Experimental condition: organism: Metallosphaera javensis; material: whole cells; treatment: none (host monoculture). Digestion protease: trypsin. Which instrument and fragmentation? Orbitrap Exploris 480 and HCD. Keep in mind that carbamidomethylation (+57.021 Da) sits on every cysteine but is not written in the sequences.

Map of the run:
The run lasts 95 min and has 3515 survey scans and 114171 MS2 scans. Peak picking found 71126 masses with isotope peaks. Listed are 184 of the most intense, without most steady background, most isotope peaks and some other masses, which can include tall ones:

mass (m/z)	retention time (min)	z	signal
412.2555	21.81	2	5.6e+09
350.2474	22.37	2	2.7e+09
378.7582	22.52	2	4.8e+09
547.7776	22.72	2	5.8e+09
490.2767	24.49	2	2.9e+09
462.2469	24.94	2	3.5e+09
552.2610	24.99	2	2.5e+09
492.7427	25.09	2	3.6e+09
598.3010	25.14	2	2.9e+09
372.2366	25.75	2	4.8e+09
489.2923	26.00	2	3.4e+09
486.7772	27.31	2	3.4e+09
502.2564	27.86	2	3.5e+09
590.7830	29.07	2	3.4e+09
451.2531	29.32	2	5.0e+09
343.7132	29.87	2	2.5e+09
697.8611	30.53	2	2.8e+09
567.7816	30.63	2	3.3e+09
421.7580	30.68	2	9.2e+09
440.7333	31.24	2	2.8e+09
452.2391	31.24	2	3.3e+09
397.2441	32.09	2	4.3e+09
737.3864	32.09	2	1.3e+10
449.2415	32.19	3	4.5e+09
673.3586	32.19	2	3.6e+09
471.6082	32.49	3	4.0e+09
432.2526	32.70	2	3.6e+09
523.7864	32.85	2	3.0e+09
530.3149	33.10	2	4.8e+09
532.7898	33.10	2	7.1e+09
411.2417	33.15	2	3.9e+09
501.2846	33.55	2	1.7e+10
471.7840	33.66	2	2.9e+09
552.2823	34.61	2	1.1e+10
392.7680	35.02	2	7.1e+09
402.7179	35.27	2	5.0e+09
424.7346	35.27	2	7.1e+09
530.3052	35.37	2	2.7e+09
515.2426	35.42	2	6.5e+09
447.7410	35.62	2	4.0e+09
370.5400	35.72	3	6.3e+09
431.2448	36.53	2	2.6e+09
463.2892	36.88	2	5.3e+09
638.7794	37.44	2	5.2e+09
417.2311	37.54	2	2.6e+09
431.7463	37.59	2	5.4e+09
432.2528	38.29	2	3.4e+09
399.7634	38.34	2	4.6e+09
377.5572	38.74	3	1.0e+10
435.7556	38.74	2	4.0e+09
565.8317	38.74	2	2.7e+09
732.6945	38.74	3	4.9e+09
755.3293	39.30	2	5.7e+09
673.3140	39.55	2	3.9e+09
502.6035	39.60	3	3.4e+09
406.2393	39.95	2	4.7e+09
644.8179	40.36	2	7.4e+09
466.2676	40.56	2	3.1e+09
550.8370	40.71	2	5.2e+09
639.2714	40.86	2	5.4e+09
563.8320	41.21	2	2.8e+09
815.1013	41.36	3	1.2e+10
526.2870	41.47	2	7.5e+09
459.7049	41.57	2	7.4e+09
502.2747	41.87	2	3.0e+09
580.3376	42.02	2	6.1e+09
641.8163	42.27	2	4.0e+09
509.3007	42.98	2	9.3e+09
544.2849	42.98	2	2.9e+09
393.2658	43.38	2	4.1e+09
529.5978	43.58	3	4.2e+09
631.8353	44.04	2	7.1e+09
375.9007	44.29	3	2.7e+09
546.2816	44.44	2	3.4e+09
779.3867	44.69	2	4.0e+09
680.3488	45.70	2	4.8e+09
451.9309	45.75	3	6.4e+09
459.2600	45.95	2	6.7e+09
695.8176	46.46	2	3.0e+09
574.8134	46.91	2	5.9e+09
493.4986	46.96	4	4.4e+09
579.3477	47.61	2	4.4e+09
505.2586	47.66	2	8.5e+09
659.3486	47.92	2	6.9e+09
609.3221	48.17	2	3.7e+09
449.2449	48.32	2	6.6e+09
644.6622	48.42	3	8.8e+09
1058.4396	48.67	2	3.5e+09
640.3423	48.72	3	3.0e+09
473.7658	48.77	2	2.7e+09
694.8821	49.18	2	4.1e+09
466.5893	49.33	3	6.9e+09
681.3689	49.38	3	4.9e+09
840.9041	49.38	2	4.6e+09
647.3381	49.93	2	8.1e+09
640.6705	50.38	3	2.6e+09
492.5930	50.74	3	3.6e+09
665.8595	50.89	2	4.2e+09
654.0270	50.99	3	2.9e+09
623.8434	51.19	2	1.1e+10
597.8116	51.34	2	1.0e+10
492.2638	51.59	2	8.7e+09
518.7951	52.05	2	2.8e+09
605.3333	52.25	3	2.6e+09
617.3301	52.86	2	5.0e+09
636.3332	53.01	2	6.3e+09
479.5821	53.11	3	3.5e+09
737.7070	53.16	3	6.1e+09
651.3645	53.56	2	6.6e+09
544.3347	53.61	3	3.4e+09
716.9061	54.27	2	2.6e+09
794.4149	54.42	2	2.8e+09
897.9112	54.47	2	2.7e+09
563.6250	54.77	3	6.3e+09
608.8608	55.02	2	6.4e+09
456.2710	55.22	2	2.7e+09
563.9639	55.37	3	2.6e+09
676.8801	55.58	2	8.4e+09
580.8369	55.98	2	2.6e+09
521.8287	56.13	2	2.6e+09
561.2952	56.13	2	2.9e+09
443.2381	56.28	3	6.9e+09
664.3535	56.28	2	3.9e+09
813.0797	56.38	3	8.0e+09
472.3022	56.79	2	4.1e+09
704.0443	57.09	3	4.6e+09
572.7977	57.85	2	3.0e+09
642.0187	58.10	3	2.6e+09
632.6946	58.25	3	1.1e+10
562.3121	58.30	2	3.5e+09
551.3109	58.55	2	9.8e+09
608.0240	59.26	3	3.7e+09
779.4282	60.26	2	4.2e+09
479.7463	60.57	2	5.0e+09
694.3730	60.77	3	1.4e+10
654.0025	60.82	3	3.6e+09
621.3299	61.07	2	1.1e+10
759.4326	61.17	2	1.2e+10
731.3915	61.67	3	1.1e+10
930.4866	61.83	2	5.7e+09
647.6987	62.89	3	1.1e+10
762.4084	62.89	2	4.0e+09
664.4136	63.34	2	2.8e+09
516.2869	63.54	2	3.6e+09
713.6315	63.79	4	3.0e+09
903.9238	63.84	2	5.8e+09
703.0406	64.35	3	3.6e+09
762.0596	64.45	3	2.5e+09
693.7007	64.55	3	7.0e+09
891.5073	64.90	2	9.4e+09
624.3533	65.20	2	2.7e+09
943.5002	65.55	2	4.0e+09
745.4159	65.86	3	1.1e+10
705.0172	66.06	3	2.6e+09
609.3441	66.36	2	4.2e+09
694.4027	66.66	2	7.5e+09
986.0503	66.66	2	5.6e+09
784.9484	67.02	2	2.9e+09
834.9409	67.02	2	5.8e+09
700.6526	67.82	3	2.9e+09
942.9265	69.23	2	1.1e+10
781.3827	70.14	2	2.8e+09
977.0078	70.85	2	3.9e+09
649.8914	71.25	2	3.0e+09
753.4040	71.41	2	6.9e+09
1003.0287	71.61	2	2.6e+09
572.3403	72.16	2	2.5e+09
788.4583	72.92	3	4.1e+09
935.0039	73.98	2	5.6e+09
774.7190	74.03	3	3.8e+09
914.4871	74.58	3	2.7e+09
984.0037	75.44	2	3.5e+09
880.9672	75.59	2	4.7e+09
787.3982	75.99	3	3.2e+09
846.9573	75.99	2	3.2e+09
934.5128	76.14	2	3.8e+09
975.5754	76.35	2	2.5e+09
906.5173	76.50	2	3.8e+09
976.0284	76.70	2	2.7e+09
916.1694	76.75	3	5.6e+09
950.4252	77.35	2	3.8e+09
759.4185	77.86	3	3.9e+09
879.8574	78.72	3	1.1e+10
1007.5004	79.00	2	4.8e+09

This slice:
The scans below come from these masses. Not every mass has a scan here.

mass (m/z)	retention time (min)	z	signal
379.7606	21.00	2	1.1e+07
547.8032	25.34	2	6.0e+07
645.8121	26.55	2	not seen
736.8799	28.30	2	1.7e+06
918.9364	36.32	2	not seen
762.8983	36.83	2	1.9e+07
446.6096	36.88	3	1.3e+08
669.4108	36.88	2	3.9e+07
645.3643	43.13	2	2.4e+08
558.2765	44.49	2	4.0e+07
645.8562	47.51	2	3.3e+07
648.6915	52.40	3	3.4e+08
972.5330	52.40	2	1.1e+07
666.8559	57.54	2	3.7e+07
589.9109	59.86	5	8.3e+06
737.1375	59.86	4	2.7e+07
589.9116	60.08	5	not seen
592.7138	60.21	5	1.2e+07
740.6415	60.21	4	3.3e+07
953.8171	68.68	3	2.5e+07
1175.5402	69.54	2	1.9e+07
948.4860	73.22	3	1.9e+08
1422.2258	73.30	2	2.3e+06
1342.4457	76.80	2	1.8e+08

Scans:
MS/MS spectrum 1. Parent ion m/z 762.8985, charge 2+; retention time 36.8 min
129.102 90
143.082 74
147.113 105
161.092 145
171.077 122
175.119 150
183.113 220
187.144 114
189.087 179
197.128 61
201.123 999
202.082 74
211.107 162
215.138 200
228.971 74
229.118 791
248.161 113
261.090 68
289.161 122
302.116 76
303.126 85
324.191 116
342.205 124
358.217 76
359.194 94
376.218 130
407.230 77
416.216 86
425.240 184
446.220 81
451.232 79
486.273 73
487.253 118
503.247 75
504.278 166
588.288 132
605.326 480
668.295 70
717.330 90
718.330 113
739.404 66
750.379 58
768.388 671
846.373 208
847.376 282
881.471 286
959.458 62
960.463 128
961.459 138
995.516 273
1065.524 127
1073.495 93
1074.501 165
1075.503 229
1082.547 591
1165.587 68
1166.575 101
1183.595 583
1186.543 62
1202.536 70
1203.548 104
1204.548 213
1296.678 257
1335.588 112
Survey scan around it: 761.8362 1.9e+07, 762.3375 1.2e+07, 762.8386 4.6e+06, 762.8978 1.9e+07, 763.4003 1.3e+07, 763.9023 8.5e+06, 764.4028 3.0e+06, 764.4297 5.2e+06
Candidates, best first: {"EVLTSNLYTQQTK": "99%"}
Labelled peaks: 147.113 = y1, 248.161 = y2, 376.218 = y3, 504.278 = y4, 605.326 = y5, 768.388 = y6, 881.471 = y7, 995.516 = y8, 1082.547 = y9, 1183.595 = y10, 1296.678 = y11, 229.118 = b2, 342.205 = b3, 129.102 = y1-H2O, 359.194 = y3-NH3, 487.253 = y4-NH3, 750.379 = y6-H2O, 1065.524 = y9-NH3, 1165.587 = y10-H2O, 1166.575 = y10-NH3, 211.107 = b2-H2O, 324.191 = b3-H2O, 425.240 = b4-H2O, 739.404 = b7-H2O, 201.123 = a2, 161.092 = internal TS-CO, 171.077 = internal TS-H2O, 187.144 = internal LT-CO, 189.087 = internal TS, 197.128 = internal LT-H2O, 202.082 = internal SN, 215.138 = internal LT, 416.216 = internal LTSN

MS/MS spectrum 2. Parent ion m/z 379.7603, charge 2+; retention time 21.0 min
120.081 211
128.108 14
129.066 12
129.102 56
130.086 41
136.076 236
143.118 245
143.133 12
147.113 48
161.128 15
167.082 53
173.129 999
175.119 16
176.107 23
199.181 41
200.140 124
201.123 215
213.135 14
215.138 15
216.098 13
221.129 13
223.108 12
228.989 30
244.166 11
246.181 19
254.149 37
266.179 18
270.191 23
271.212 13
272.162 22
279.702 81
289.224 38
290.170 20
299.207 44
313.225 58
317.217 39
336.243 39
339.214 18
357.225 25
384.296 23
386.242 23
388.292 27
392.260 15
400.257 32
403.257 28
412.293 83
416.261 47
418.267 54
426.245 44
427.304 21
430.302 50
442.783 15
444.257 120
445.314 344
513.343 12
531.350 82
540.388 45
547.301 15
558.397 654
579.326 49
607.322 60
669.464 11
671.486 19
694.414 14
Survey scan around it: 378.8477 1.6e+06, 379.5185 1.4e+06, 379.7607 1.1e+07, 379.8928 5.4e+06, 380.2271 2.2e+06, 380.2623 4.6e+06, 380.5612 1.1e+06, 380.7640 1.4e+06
Candidates, best first: no reliable match

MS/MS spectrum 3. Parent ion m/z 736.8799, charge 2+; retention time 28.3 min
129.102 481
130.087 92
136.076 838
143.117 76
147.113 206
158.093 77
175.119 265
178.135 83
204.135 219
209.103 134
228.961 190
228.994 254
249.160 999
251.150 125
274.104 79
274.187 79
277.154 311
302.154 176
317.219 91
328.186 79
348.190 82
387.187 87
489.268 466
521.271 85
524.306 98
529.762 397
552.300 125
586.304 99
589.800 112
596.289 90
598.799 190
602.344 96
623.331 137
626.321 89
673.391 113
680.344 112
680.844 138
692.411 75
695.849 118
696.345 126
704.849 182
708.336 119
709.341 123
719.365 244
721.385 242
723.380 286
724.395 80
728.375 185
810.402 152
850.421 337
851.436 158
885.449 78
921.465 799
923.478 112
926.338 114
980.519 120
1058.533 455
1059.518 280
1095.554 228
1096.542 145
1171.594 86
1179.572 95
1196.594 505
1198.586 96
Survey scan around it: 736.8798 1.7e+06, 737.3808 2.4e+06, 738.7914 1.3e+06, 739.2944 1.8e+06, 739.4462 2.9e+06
Candidates, best first: {"LGMLHAESSTATVR": "99%"}
Labelled peaks: 175.119 = y1, 274.187 = y2, 721.385 = y7, 850.421 = y8, 921.465 = y9, 1058.533 = y10, 529.762 = y10++, 1171.594 = y11, 586.304 = y11++, 680.344 = y13++, 302.154 = b3, 552.300 = b5, 623.331 = b6, 158.093 = y1-NH3, 143.117 = a2, 524.306 = a5, 728.375 = parent-NH3++, 680.844 = y13++ M+1

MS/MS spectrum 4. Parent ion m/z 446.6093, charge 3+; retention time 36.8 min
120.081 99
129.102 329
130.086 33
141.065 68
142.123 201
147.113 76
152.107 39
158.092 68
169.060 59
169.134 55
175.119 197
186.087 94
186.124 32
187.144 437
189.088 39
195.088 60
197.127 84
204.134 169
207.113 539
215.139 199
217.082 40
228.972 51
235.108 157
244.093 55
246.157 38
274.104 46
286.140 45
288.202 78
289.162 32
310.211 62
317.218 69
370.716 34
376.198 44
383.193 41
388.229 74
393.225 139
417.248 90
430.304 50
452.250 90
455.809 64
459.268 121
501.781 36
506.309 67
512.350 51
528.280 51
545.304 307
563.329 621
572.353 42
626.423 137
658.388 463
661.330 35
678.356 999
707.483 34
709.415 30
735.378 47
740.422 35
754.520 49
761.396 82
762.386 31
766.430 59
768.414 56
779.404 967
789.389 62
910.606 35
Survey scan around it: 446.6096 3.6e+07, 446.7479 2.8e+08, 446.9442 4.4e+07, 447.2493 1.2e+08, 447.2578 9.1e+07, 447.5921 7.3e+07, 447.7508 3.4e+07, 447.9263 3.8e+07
Candidates, best first: {"ANELGVKPVLIGK": "90%"}
Labelled peaks: 147.113 = y1, 204.134 = y2, 317.218 = y3, 430.304 = y4, 626.423 = y6, 754.520 = y7, 910.606 = y9, 455.809 = y9++, 512.350 = y10++, 186.087 = b2, 129.102 = y1-H2O, 130.086 = y1-NH3, 186.124 = y2-H2O, 169.060 = b2-NH3, 158.092 = a2

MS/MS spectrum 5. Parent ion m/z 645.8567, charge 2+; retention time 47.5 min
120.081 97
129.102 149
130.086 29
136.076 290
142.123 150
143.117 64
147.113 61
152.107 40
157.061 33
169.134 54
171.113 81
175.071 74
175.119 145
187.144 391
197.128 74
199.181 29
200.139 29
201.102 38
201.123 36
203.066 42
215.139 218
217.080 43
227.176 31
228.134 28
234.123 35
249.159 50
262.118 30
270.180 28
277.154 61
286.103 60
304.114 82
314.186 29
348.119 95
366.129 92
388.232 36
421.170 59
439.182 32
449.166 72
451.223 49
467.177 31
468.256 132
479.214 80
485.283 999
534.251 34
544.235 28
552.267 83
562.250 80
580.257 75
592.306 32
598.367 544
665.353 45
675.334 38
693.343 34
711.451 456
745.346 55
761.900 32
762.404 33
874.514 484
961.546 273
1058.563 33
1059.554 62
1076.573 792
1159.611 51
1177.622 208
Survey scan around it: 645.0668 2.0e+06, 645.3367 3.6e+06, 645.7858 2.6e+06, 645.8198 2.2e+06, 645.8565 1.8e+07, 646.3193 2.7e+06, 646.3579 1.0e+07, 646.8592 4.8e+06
Candidates, best first: {"ITN[Deamidated]SYILPGGVR": "99%"}
Labelled peaks: 175.119 = y1, 388.232 = y4, 485.283 = y5, 598.367 = y6, 711.451 = y7, 874.514 = y8, 961.546 = y9, 1076.573 = y10, 1177.622 = y11, 215.139 = b2, 580.257 = b5, 693.343 = b6, 314.186 = y3-NH3, 468.256 = y5-NH3, 1058.563 = y10-H2O, 1059.554 = y10-NH3, 1159.611 = y11-H2O, 197.128 = b2-H2O, 562.250 = b5-H2O, 675.334 = b6-H2O, 187.144 = a2, 552.267 = a5, 665.353 = a6, 175.071 = internal N[Deamidated]S-CO, 199.181 = internal IL-CO, 203.066 = internal N[Deamidated]S, 217.080 = internal TN[Deamidated], 227.176 = internal IL, 249.159 = internal YI-CO, 277.154 = internal YI, 286.103 = internal TN[Deamidated]S-H2O, 304.114 = internal TN[Deamidated]S, 348.119 = internal N[Deamidated]SY-H2O, 366.129 = internal N[Deamidated]SY, 467.177 = internal TN[Deamidated]SY, 479.214 = internal N[Deamidated]SYI, 136.076 = immonium Y

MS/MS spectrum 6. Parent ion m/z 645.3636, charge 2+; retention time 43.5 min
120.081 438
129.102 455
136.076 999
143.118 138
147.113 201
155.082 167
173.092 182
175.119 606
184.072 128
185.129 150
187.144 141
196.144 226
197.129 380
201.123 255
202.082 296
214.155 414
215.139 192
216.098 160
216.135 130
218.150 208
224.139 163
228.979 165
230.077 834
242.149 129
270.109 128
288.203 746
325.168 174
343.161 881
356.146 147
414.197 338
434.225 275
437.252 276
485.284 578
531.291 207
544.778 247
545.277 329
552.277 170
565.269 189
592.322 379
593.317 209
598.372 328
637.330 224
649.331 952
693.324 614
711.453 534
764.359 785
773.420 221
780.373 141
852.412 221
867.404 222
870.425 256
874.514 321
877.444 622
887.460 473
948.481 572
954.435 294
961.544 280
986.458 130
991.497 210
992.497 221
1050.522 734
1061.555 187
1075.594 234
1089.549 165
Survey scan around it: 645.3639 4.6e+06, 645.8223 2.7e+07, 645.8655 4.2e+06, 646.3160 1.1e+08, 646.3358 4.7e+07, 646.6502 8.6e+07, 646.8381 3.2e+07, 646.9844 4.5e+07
Relative to scan 5, the neutral mass is about 0.99 Da lighter. Shared peaks include scan 5's b2, y1, y5, y6, y7, y8 and y9. Shifted by that mass: that scan's y10 to 1075.594.
Candidates, best first: {"ITNSYILPGGVR": "99%"}
Labelled peaks: 175.119 = y1, 485.284 = y5, 598.372 = y6, 711.453 = y7, 874.514 = y8, 961.544 = y9, 1075.594 = y10, 215.139 = b2, 197.129 = b2-H2O, 187.144 = a2, 136.076 = immonium Y
Likely co-fragmented peptide: EGISKPEEISSMPDVYR [z=3] - 437.252 = y3, 552.277 = y4, 649.331 = y5, 780.373 = y6, 867.404 = y7, 870.425 = b8, 954.435 = y8

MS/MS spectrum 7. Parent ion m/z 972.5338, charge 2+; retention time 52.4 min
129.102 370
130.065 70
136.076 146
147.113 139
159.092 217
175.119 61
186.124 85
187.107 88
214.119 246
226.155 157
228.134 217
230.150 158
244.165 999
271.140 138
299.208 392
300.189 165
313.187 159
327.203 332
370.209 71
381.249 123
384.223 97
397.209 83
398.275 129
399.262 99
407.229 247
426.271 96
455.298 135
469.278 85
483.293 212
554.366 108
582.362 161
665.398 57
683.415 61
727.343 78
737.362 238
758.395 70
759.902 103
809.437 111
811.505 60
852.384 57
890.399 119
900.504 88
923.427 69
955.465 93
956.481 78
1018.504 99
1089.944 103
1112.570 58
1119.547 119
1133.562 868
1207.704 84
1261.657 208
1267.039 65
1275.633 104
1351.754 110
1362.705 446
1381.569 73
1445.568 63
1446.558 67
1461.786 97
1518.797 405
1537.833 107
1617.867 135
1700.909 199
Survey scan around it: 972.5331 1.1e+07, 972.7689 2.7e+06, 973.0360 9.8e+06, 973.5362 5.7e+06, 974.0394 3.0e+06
Candidates, best first: {"LGGVVGVTKPLADSGWYPK": "99%"}
Labelled peaks: 147.113 = y1, 244.165 = y2, 407.229 = y3, 737.362 = y6, 852.384 = y7, 923.427 = y8, 1133.562 = y10, 1261.657 = y11, 1362.705 = y12, 1461.786 = y13, 1518.797 = y14, 759.902 = y14++, 1617.867 = y15, 809.437 = y15++, 228.134 = b3, 327.203 = b4, 426.271 = b5, 483.293 = b6, 582.362 = b7, 683.415 = b8, 811.505 = b9, 1207.704 = b13, 1351.754 = b15, 1537.833 = b16, 1700.909 = b17, 129.102 = y1-H2O, 226.155 = y2-H2O, 1018.504 = y9-H2O, 665.398 = b8-H2O, 299.208 = a4, 398.275 = a5, 455.298 = a6, 554.366 = a7, 214.119 = internal GGV, 230.150 = internal TK, 313.187 = internal GGVV, 397.209 = internal PLAD, 136.076 = immonium Y, 159.092 = immonium W

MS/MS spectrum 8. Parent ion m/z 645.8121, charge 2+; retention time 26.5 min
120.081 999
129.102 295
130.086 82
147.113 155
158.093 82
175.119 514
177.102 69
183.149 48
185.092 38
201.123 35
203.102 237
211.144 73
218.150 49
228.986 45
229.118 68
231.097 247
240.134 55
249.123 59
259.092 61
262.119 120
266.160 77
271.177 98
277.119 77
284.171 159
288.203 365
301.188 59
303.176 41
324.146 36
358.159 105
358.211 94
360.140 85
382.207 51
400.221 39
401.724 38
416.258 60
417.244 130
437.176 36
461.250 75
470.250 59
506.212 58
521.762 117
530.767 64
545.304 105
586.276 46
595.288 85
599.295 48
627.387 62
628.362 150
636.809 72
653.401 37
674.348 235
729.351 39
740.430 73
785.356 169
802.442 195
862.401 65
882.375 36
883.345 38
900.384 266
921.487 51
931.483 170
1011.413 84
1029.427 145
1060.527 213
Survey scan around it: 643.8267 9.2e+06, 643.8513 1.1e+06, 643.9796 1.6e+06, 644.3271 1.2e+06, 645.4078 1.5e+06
Candidates, best first: {"TEEEKEELQR": "99%"}
Labelled peaks: 175.119 = y1, 303.176 = y2, 416.258 = y3, 545.304 = y4, 674.348 = y5, 802.442 = y6, 401.724 = y6++, 931.483 = y7, 1060.527 = y8, 530.767 = y8++, 595.288 = y9++, 231.097 = b2, 360.140 = b3, 158.093 = y1-NH3, 521.762 = y8-H2O++, 203.102 = a2, 636.809 = parent-H2O++

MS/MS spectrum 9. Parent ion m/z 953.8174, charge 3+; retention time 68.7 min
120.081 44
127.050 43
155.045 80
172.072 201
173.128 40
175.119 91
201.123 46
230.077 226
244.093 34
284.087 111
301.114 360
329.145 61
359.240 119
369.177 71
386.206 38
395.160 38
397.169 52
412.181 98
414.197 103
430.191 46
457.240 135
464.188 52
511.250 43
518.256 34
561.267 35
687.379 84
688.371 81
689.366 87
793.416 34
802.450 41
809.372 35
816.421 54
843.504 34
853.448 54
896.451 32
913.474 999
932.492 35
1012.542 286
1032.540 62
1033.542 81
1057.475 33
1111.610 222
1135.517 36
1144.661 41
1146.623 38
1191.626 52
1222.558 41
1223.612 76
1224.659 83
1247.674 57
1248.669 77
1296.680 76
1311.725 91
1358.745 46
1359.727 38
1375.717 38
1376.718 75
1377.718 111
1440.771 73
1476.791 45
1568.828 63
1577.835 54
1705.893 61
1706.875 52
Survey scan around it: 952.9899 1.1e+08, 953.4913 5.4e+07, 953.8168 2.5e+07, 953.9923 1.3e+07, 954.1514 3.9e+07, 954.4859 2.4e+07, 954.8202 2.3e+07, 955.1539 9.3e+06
Candidates, best first: no peptide assigned

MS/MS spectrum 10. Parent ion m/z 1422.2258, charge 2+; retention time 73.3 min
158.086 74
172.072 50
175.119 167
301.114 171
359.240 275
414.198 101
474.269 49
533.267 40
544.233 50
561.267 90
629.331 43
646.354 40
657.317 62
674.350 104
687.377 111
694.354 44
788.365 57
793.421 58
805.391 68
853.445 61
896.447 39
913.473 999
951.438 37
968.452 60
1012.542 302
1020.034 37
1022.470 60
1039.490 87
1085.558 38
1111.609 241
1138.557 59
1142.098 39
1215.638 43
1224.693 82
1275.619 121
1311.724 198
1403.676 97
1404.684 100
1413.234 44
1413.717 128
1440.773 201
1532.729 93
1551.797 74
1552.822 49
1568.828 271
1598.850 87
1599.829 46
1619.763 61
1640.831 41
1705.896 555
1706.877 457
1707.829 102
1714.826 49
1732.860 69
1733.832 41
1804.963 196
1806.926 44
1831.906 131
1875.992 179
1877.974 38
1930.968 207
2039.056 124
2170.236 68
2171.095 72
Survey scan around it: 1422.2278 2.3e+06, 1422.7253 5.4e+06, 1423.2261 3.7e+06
Candidates, best first: {"GNE[Methyl]VFLMYAVHQESIVVPENVDAIR": "30%", "something unlisted": "70%"}
Labelled peaks: 175.119 = y1, 359.240 = y3, 474.269 = y4, 687.377 = y6, 913.473 = y8, 1012.542 = y9, 1111.609 = y10, 1224.693 = y11, 1311.724 = y12, 1440.773 = y13, 1568.828 = y14, 1705.896 = y15, 853.445 = y15++, 1804.963 = y16, 1875.992 = y17, 2039.056 = y18, 1020.034 = y18++, 1085.558 = y19++, 1142.098 = y20++, 1215.638 = y21++, 172.072 = b2, 414.198 = b4, 561.267 = b5, 674.350 = b6, 805.391 = b7, 968.452 = b8, 1039.490 = b9, 1138.557 = b10, 1275.619 = b11, 1403.676 = b12, 1532.729 = b13, 1619.763 = b14, 1831.906 = b16, 1930.968 = b17, 896.447 = y8-NH3, 1551.797 = y14-NH3, 544.233 = b5-NH3, 657.317 = b6-NH3, 788.365 = b7-NH3, 951.438 = b8-NH3, 1022.470 = b9-NH3, 1714.826 = b15-H2O, 646.354 = a6, 1413.234 = parent-H2O++, 1413.717 = parent-NH3++, 1404.684 = b12 M+1

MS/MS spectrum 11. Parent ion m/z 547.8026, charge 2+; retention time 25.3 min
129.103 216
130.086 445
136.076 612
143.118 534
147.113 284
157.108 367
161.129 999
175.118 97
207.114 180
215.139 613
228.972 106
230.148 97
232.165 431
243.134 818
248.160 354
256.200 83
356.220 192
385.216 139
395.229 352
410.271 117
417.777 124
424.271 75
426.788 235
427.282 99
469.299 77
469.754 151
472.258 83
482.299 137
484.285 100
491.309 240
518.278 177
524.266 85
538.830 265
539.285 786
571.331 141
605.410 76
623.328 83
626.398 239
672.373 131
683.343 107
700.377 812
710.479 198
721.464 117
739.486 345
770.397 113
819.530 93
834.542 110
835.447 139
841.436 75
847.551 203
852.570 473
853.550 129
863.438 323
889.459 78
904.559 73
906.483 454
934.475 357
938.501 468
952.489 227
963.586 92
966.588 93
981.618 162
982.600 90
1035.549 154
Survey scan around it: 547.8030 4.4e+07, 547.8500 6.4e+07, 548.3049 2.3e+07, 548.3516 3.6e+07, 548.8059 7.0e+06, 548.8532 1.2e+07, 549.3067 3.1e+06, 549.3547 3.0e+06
Candidates, best first: {"RPAFLEYAK": "60%", "something unlisted": "40%"}
Labelled peaks: 147.113 = y1, 623.328 = y5, 770.397 = y6, 841.436 = y7, 938.501 = y8, 469.754 = y8++, 472.258 = b4, 129.103 = y1-H2O, 130.086 = y1-NH3, 539.285 = parent-NH3++, 136.076 = immonium Y

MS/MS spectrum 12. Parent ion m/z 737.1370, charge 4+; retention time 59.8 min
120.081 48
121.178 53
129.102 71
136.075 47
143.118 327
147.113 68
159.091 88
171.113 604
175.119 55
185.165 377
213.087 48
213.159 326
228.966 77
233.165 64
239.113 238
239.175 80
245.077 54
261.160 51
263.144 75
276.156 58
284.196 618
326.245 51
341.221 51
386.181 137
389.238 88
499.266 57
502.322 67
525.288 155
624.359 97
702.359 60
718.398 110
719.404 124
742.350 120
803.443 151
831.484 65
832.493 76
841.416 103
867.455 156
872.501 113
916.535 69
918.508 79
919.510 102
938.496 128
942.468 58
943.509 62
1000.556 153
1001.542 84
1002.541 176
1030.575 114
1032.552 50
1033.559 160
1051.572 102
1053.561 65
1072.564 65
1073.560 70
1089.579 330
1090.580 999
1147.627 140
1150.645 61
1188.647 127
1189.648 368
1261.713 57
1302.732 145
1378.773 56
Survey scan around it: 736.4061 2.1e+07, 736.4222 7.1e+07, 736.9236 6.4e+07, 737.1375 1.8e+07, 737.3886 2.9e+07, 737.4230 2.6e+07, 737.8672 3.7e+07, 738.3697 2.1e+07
Candidates, best first: {"THFIQDVTPDLDGKEVVLAGWVHNVR": "99%"}
Labelled peaks: 175.119 = y1, 525.288 = y4, 263.144 = y4++, 624.359 = y5, 867.455 = y7, 938.496 = y8, 1051.572 = y9, 1150.645 = y10, 1378.773 = y12, 1002.541 = y18++, 239.113 = b2, 386.181 = b3, 499.266 = b4, 742.350 = b6, 841.416 = b7, 942.468 = b8, 284.196 = internal VLA, 120.081 = immonium F, 159.091 = immonium W

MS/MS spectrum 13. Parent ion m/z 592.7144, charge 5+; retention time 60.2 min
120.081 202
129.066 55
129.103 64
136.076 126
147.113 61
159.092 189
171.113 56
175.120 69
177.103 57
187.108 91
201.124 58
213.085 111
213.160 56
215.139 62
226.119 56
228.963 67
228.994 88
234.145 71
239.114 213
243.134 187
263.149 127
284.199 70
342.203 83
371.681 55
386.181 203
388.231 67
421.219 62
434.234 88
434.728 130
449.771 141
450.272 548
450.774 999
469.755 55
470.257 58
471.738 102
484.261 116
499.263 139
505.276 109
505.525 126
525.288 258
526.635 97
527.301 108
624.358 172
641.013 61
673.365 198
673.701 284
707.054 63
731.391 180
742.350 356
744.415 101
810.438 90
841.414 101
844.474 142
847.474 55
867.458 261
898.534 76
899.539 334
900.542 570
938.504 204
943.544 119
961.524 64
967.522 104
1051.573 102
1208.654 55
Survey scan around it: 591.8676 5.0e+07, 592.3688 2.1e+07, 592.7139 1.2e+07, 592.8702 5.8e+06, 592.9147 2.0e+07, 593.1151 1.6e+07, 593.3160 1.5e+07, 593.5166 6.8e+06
Candidates, best first: {"THFIQDVTPDLDGK[Methyl]EVVLAGWVHNVR": "35%", "THFIQDVTPD[Methyl]LDGKEVVLAGWVHNVR": "20%", "THFIQDVTPDLD[Methyl]GKEVVLAGWVHNVR": "20%", "THFIQDVTPDLDGKE[Methyl]VVLAGWVHNVR": "10%", "something unlisted": "15%"}
The peaks do not settle the modification site.
Labelled peaks, taking the likeliest candidate: 175.120 = y1, 388.231 = y3, 525.288 = y4, 263.149 = y4++, 624.358 = y5, 810.438 = y6, 867.458 = y7, 434.234 = y7++, 938.504 = y8, 469.755 = y8++, 1051.573 = y9, 526.635 = y14+++, 641.013 = y17+++, 673.365 = y18+++, 707.054 = y19+++, 239.114 = b2, 386.181 = b3, 499.263 = b4, 742.350 = b6, 371.681 = b6++, 841.414 = b7, 421.219 = b7++, 471.738 = b8++, 284.199 = internal VLA, 120.081 = immonium F, 159.092 = immonium W, 470.257 = y8++ M+1, 673.701 = y18+++ M+1

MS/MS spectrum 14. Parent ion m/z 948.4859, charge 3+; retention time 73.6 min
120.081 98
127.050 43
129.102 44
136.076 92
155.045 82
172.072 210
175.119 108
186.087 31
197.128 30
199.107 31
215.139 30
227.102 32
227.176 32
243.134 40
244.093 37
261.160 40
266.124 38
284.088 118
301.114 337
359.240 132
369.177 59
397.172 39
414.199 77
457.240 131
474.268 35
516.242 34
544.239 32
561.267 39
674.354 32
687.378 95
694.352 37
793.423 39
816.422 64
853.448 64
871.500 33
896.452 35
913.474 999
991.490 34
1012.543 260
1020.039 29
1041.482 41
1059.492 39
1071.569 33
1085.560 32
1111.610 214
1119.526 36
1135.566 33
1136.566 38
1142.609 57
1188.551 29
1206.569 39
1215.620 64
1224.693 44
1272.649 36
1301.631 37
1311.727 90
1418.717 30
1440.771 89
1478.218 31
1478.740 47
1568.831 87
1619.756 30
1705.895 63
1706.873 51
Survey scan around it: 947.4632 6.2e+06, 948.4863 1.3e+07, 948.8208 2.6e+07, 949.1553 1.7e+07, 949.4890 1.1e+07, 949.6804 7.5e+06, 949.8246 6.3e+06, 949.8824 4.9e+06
Candidates, best first: unknown

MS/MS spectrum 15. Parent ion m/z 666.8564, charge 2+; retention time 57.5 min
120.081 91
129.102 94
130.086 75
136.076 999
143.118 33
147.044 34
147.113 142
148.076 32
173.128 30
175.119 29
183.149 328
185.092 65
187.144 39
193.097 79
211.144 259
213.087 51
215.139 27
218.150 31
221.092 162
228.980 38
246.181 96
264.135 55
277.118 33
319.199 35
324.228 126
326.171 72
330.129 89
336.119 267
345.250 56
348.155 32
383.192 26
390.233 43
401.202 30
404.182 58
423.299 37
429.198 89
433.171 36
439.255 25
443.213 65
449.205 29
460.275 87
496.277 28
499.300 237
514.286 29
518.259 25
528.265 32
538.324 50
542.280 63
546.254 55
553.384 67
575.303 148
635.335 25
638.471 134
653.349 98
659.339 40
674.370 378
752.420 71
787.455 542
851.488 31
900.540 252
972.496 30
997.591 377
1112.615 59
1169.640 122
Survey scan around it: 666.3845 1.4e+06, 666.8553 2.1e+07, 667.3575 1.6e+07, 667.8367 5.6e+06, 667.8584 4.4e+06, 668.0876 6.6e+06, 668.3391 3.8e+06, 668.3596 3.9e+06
Candidates, best first: {"YGDPILVDDVVK": "99%"}
Labelled peaks: 147.113 = y1, 246.181 = y2, 345.250 = y3, 460.275 = y4, 575.303 = y5, 674.370 = y6, 787.455 = y7, 900.540 = y8, 997.591 = y9, 499.300 = y9++, 1112.615 = y10, 1169.640 = y11, 221.092 = b2, 336.119 = b3, 433.171 = b4, 546.254 = b5, 659.339 = b6, 129.102 = y1-H2O, 130.086 = y1-NH3, 193.097 = a2, 518.259 = a5, 183.149 = internal PI-CO, 185.092 = internal DP-CO, 211.144 = internal PI, 213.087 = internal DP, 324.228 = internal PIL, 326.171 = internal DPI, 330.129 = internal VDD, 383.192 = internal GDPI, 423.299 = internal PILV, 429.198 = internal VDDV, 439.255 = internal DPIL, 443.213 = internal LVDD, 538.324 = internal PILVD, 653.349 = internal PILVDD, 136.076 = immonium Y

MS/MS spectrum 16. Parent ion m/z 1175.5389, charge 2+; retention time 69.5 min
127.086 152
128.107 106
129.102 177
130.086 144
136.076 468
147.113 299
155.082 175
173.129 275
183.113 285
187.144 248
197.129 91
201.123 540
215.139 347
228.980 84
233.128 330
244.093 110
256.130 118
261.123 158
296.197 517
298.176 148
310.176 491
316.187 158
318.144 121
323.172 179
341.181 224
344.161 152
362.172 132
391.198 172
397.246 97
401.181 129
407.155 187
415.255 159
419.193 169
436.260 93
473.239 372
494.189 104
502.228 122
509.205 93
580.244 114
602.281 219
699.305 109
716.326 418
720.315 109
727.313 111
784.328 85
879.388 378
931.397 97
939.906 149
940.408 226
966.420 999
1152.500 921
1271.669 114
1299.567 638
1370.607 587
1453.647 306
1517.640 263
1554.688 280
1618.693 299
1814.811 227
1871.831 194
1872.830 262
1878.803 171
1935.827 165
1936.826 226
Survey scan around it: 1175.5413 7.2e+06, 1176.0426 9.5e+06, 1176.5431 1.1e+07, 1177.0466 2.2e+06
Candidates, best first: {"VTITGPYTMAYWSYNEYYK": "99%"}
Labelled peaks: 147.113 = y1, 310.176 = y2, 473.239 = y3, 602.281 = y4, 716.326 = y5, 879.388 = y6, 966.420 = y7, 1152.500 = y8, 1517.640 = y11, 1618.693 = y12, 1878.803 = y14, 939.906 = y14++, 1935.827 = y15, 201.123 = b2, 415.255 = b4, 129.102 = y1-H2O, 130.086 = y1-NH3, 699.305 = y5-NH3, 931.397 = y14-NH3++, 183.113 = b2-H2O, 296.197 = b3-H2O, 397.246 = b4-H2O, 173.129 = a2, 127.086 = internal GP-CO, 155.082 = internal GP, 187.144 = internal TI-CO, 197.129 = internal TI-H2O, 215.139 = internal TI, 233.128 = internal PY-CO, 244.093 = internal NE, 256.130 = internal TGP, 261.123 = internal PY, 298.176 = internal TIT-H2O, 316.187 = internal TIT, 318.144 = internal GPY, 344.161 = internal PYT-H2O, 362.172 = internal PYT, 407.155 = internal YNE, 419.193 = internal TGPY, 494.189 = internal SYNE, 727.313 = internal PYTMAY, 136.076 = immonium Y, 940.408 = y14++ M+1, 1936.826 = y15 M+1

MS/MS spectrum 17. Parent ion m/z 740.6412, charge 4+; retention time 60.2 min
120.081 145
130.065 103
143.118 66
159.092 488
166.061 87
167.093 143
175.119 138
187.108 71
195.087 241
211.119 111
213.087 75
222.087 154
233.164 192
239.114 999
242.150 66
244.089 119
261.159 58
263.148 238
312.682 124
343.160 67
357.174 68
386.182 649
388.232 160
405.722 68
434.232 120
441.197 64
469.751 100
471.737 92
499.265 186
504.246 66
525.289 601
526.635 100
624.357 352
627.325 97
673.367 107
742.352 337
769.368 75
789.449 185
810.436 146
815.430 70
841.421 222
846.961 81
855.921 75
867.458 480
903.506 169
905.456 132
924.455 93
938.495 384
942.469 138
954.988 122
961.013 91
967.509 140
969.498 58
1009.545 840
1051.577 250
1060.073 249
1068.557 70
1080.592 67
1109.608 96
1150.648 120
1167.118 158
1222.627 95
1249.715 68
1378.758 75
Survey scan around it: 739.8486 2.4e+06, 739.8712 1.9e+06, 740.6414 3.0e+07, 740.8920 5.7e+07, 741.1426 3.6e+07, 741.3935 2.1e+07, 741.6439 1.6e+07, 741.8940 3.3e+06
Against scan 12, the neutral mass is about 14.02 Da heavier. Recurring here: that scan's y4, y4++, y5, y7, y8, y9, y10 and y12. Shifted by that mass, divided by the ion's charge: scan 12's y18++ to 1009.545.
Candidates, best first: {"THFIQDVTPDLDGK[Methyl]EVVLAGWVHNVR": "80%", "something unlisted": "20%"}
Labelled peaks: 175.119 = y1, 388.232 = y3, 525.289 = y4, 263.148 = y4++, 624.357 = y5, 312.682 = y5++, 810.436 = y6, 405.722 = y6++, 867.458 = y7, 434.232 = y7++, 938.495 = y8, 469.751 = y8++, 1051.577 = y9, 1150.648 = y10, 1249.715 = y11, 1378.758 = y12, 789.449 = y14++, 526.635 = y14+++, 846.961 = y15++, 903.506 = y16++, 961.013 = y17++, 1009.545 = y18++, 673.367 = y18+++, 1060.073 = y19++, 1109.608 = y20++, 1167.118 = y21++, 239.114 = b2, 386.182 = b3, 499.265 = b4, 627.325 = b5, 742.352 = b6, 841.421 = b7, 942.469 = b8, 471.737 = b8++, 855.921 = b15++, 905.456 = b16++, 954.988 = b17++, 1222.627 = y22-NH3++, 924.455 = b8-H2O, 211.119 = a2, 213.087 = internal PD, 233.164 = internal FI-CO, 242.150 = internal IQ, 261.159 = internal FI, 343.160 = internal QDV, 357.174 = internal IQD, 441.197 = internal PDLD, 504.246 = internal FIQD, 120.081 = immonium F, 159.092 = immonium W

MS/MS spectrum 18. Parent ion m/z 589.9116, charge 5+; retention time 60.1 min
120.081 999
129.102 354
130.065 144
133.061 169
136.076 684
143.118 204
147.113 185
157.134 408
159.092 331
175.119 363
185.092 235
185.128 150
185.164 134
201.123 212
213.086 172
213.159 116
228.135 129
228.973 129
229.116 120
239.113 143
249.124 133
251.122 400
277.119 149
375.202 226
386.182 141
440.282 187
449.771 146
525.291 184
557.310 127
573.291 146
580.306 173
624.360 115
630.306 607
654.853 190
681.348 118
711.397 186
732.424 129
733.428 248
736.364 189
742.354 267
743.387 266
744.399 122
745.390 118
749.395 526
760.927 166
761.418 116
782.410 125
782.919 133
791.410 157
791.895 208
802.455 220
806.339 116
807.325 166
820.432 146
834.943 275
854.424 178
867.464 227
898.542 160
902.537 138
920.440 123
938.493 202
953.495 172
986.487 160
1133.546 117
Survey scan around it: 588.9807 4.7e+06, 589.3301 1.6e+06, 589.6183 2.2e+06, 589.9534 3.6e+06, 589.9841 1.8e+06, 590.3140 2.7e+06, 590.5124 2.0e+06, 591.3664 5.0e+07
Same neutral mass as scan 12, at another charge and at about the same time. Shared peaks include scan 12's b2, b3, b6, y1, y4, y5, y7 and y8.
Candidates, best first: {"THFIQDVTPDLDGKEVVLAGWVHNVR": "90%"}
Labelled peaks: 175.119 = y1, 525.291 = y4, 624.360 = y5, 867.464 = y7, 938.493 = y8, 239.113 = b2, 386.182 = b3, 742.354 = b6, 120.081 = immonium F, 159.092 = immonium W

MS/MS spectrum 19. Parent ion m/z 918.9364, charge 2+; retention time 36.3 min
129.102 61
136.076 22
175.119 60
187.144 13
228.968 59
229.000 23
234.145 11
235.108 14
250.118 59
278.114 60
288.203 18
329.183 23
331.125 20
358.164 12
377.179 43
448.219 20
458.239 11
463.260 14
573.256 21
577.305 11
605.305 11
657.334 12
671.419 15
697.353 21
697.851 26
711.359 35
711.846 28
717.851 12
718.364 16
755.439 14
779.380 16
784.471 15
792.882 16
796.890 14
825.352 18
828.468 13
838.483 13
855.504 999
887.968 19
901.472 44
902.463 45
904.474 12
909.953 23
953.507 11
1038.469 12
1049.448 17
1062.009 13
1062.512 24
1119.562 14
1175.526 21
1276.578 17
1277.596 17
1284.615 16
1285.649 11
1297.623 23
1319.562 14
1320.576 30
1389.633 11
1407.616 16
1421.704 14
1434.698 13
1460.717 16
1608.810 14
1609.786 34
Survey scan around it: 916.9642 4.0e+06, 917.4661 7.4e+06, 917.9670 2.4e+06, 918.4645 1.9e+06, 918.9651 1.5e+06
Candidates, best first: {"NYVALTHNVGGTGHYAY": "99%"}
Labelled peaks: 825.352 = y8, 1038.469 = y10, 1175.526 = y11, 1276.578 = y12, 1389.633 = y13, 1460.717 = y14, 278.114 = b2, 377.179 = b3, 448.219 = b4, 1284.615 = b13, 1421.704 = b14, 711.359 = b14++, 792.882 = b15++, 235.108 = y2-H2O, 605.305 = b12-H2O++, 250.118 = a2, 136.076 = immonium Y

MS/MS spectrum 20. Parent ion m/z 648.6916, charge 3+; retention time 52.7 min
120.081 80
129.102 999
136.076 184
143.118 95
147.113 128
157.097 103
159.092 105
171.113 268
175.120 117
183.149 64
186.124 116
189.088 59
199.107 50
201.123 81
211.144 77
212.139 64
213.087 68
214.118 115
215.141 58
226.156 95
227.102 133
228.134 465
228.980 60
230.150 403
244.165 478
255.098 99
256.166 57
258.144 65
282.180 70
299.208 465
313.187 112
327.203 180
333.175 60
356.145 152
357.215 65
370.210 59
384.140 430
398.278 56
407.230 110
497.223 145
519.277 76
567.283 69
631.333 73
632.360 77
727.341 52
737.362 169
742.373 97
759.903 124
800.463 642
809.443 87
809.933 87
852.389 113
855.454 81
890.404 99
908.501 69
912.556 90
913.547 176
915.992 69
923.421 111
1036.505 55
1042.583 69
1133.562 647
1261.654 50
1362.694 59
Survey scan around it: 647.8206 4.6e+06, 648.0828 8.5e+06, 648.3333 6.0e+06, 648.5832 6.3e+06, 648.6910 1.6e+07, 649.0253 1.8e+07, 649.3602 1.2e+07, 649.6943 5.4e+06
Same neutral mass as scan 7, in a different charge state and at about the same time. Recurring here: scan 7's y6, y7, y8, y10, y11, y12, y14++ and y15++.
Candidates, best first: {"LGGVVGVTKPLADSGWYPK": "99%"}
Labelled peaks: 147.113 = y1, 244.165 = y2, 407.230 = y3, 737.362 = y6, 852.389 = y7, 923.421 = y8, 1036.505 = y9, 1133.562 = y10, 567.283 = y10++, 1261.654 = y11, 631.333 = y11++, 1362.694 = y12, 759.903 = y14++, 809.443 = y15++, 915.992 = y18++, 171.113 = b2, 228.134 = b3, 327.203 = b4, 129.102 = y1-H2O, 226.156 = y2-H2O, 143.118 = a2, 299.208 = a4, 214.118 = internal GGV, 256.166 = internal GVV, 258.144 = internal GVT, 282.180 = internal PLA, 313.187 = internal GGVV, 357.215 = internal VGVT, 136.076 = immonium Y, 159.092 = immonium W

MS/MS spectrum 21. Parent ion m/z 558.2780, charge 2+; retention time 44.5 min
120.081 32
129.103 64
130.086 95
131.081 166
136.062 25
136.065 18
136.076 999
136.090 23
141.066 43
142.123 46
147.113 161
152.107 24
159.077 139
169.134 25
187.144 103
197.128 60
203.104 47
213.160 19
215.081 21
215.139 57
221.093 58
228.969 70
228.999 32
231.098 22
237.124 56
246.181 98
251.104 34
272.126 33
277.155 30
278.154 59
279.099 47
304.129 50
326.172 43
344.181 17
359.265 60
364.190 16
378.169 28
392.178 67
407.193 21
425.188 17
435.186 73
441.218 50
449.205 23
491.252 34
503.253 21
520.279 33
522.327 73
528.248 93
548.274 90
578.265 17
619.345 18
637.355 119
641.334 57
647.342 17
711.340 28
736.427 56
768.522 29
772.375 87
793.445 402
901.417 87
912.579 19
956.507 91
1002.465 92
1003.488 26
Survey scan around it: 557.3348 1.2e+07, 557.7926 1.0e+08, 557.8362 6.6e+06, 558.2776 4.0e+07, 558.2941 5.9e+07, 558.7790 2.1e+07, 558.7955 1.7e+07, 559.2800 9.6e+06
Candidates, best first: {"LTEMISYMK": "99%"}
Labelled peaks: 147.113 = y1, 278.154 = y2, 441.218 = y3, 528.248 = y4, 641.334 = y5, 772.375 = y6, 901.417 = y7, 1002.465 = y8, 215.139 = b2, 344.181 = b3, 129.103 = y1-H2O, 130.086 = y1-NH3, 197.128 = b2-H2O, 326.172 = b3-H2O, 187.144 = a2, 203.104 = internal TE-CO, 231.098 = internal TE, 251.104 = internal SY, 364.190 = internal ISY, 136.076 = immonium Y

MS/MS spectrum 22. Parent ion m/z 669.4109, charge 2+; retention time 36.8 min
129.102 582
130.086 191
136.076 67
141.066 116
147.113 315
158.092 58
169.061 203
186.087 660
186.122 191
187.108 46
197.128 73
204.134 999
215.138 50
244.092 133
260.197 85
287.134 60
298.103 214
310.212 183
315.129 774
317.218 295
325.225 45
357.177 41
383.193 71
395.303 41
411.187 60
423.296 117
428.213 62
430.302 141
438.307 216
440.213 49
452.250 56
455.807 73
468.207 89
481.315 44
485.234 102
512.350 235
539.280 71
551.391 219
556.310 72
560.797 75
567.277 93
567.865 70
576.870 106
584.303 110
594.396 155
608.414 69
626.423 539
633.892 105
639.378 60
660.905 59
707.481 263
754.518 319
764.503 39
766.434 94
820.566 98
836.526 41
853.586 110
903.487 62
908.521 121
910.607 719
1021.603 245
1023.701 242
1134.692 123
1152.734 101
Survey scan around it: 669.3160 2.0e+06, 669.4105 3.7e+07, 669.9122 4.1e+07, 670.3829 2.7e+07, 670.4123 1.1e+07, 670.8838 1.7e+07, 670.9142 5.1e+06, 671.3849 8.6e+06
Same neutral mass as scan 4, at another charge and at about the same time. Shared peaks include scan 4's y2, y3, y4, y6, y7, y9, y9++ and y10++.
Candidates, best first: {"ANELGVKPVLIGK": "99%"}
Labelled peaks: 147.113 = y1, 204.134 = y2, 317.218 = y3, 430.302 = y4, 626.423 = y6, 754.518 = y7, 853.586 = y8, 910.607 = y9, 455.807 = y9++, 512.350 = y10++, 1152.734 = y11, 576.870 = y11++, 633.892 = y12++, 186.087 = b2, 315.129 = b3, 428.213 = b4, 485.234 = b5, 584.303 = b6, 908.521 = b9, 1021.603 = b10, 1134.692 = b11, 129.102 = y1-H2O, 130.086 = y1-NH3, 186.122 = y2-H2O, 187.108 = y2-NH3, 567.865 = y11-H2O++, 169.061 = b2-NH3, 298.103 = b3-NH3, 411.187 = b4-NH3, 468.207 = b5-NH3, 567.277 = b6-NH3, 158.092 = a2, 287.134 = a3, 556.310 = a6, 197.128 = internal PV, 244.092 = internal NE, 310.212 = internal PVL, 325.225 = internal VKP, 357.177 = internal NEL, 423.296 = internal PVLI, 438.307 = internal KPVL

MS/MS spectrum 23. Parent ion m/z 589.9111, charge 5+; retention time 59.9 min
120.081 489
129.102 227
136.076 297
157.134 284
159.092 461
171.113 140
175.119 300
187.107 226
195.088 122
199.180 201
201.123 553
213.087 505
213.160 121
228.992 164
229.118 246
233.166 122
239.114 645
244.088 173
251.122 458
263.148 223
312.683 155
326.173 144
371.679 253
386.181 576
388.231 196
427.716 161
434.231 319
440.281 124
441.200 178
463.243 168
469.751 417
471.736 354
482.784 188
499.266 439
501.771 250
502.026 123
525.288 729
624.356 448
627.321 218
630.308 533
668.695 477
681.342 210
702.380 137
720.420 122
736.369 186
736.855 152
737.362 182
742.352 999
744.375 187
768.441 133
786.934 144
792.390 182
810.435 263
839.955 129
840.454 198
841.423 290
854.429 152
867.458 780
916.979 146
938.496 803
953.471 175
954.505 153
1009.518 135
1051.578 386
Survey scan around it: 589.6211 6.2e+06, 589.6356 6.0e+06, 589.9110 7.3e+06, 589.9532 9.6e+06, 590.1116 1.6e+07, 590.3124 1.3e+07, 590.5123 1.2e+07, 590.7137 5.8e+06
Same neutral mass as scan 12, in a different charge state and at about the same time. Recurring here: scan 12's b7, y1, y4, y4++, y5, y7, y8 and y9.
Candidates, best first: {"THFIQDVTPDLDGKEVVLAGWVHNVR": "99%"}
Labelled peaks: 175.119 = y1, 388.231 = y3, 525.288 = y4, 263.148 = y4++, 624.356 = y5, 312.683 = y5++, 810.435 = y6, 867.458 = y7, 434.231 = y7++, 938.496 = y8, 469.751 = y8++, 1051.578 = y9, 839.955 = y15++, 668.695 = y18+++, 702.380 = y19+++, 239.114 = b2, 386.181 = b3, 499.266 = b4, 627.321 = b5, 742.352 = b6, 371.679 = b6++, 841.423 = b7, 471.736 = b8++, 201.123 = internal VT, 213.087 = internal PD, 213.160 = internal VL, 229.118 = internal DL, 326.173 = internal PDL, 441.200 = internal PDLD, 120.081 = immonium F, 159.092 = immonium W, 840.454 = y15++ M+1

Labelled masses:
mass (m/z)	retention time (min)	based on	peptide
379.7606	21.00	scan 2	unassigned
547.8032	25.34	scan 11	RPAFLEYAK (uncertain)
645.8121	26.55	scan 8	TEEEKEELQR
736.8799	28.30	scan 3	LGMLHAESSTATVR
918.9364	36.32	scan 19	NYVALTHNVGGTGHYAY
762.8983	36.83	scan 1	EVLTSNLYTQQTK
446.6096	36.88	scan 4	ANELGVKPVLIGK
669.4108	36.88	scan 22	ANELGVKPVLIGK
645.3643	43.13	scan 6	ITNSYILPGGVR
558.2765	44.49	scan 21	LTEMISYMK
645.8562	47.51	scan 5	ITN[Deamidated]SYILPGGVR
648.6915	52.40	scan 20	LGGVVGVTKPLADSGWYPK
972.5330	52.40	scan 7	LGGVVGVTKPLADSGWYPK
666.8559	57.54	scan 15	YGDPILVDDVVK
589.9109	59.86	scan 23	THFIQDVTPDLDGKEVVLAGWVHNVR
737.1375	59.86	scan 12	THFIQDVTPDLDGKEVVLAGWVHNVR
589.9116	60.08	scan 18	THFIQDVTPDLDGKEVVLAGWVHNVR
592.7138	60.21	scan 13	THFIQDVTPDLDGK[Methyl]EVVLAGWVHNVR (site uncertain)
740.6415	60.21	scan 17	THFIQDVTPDLDGK[Methyl]EVVLAGWVHNVR (uncertain)
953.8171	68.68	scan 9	unassigned
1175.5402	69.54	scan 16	VTITGPYTMAYWSYNEYYK
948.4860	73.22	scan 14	unassigned
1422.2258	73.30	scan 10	GNE[Methyl]VFLMYAVHQESIVVPENVDAIR (only a guess)
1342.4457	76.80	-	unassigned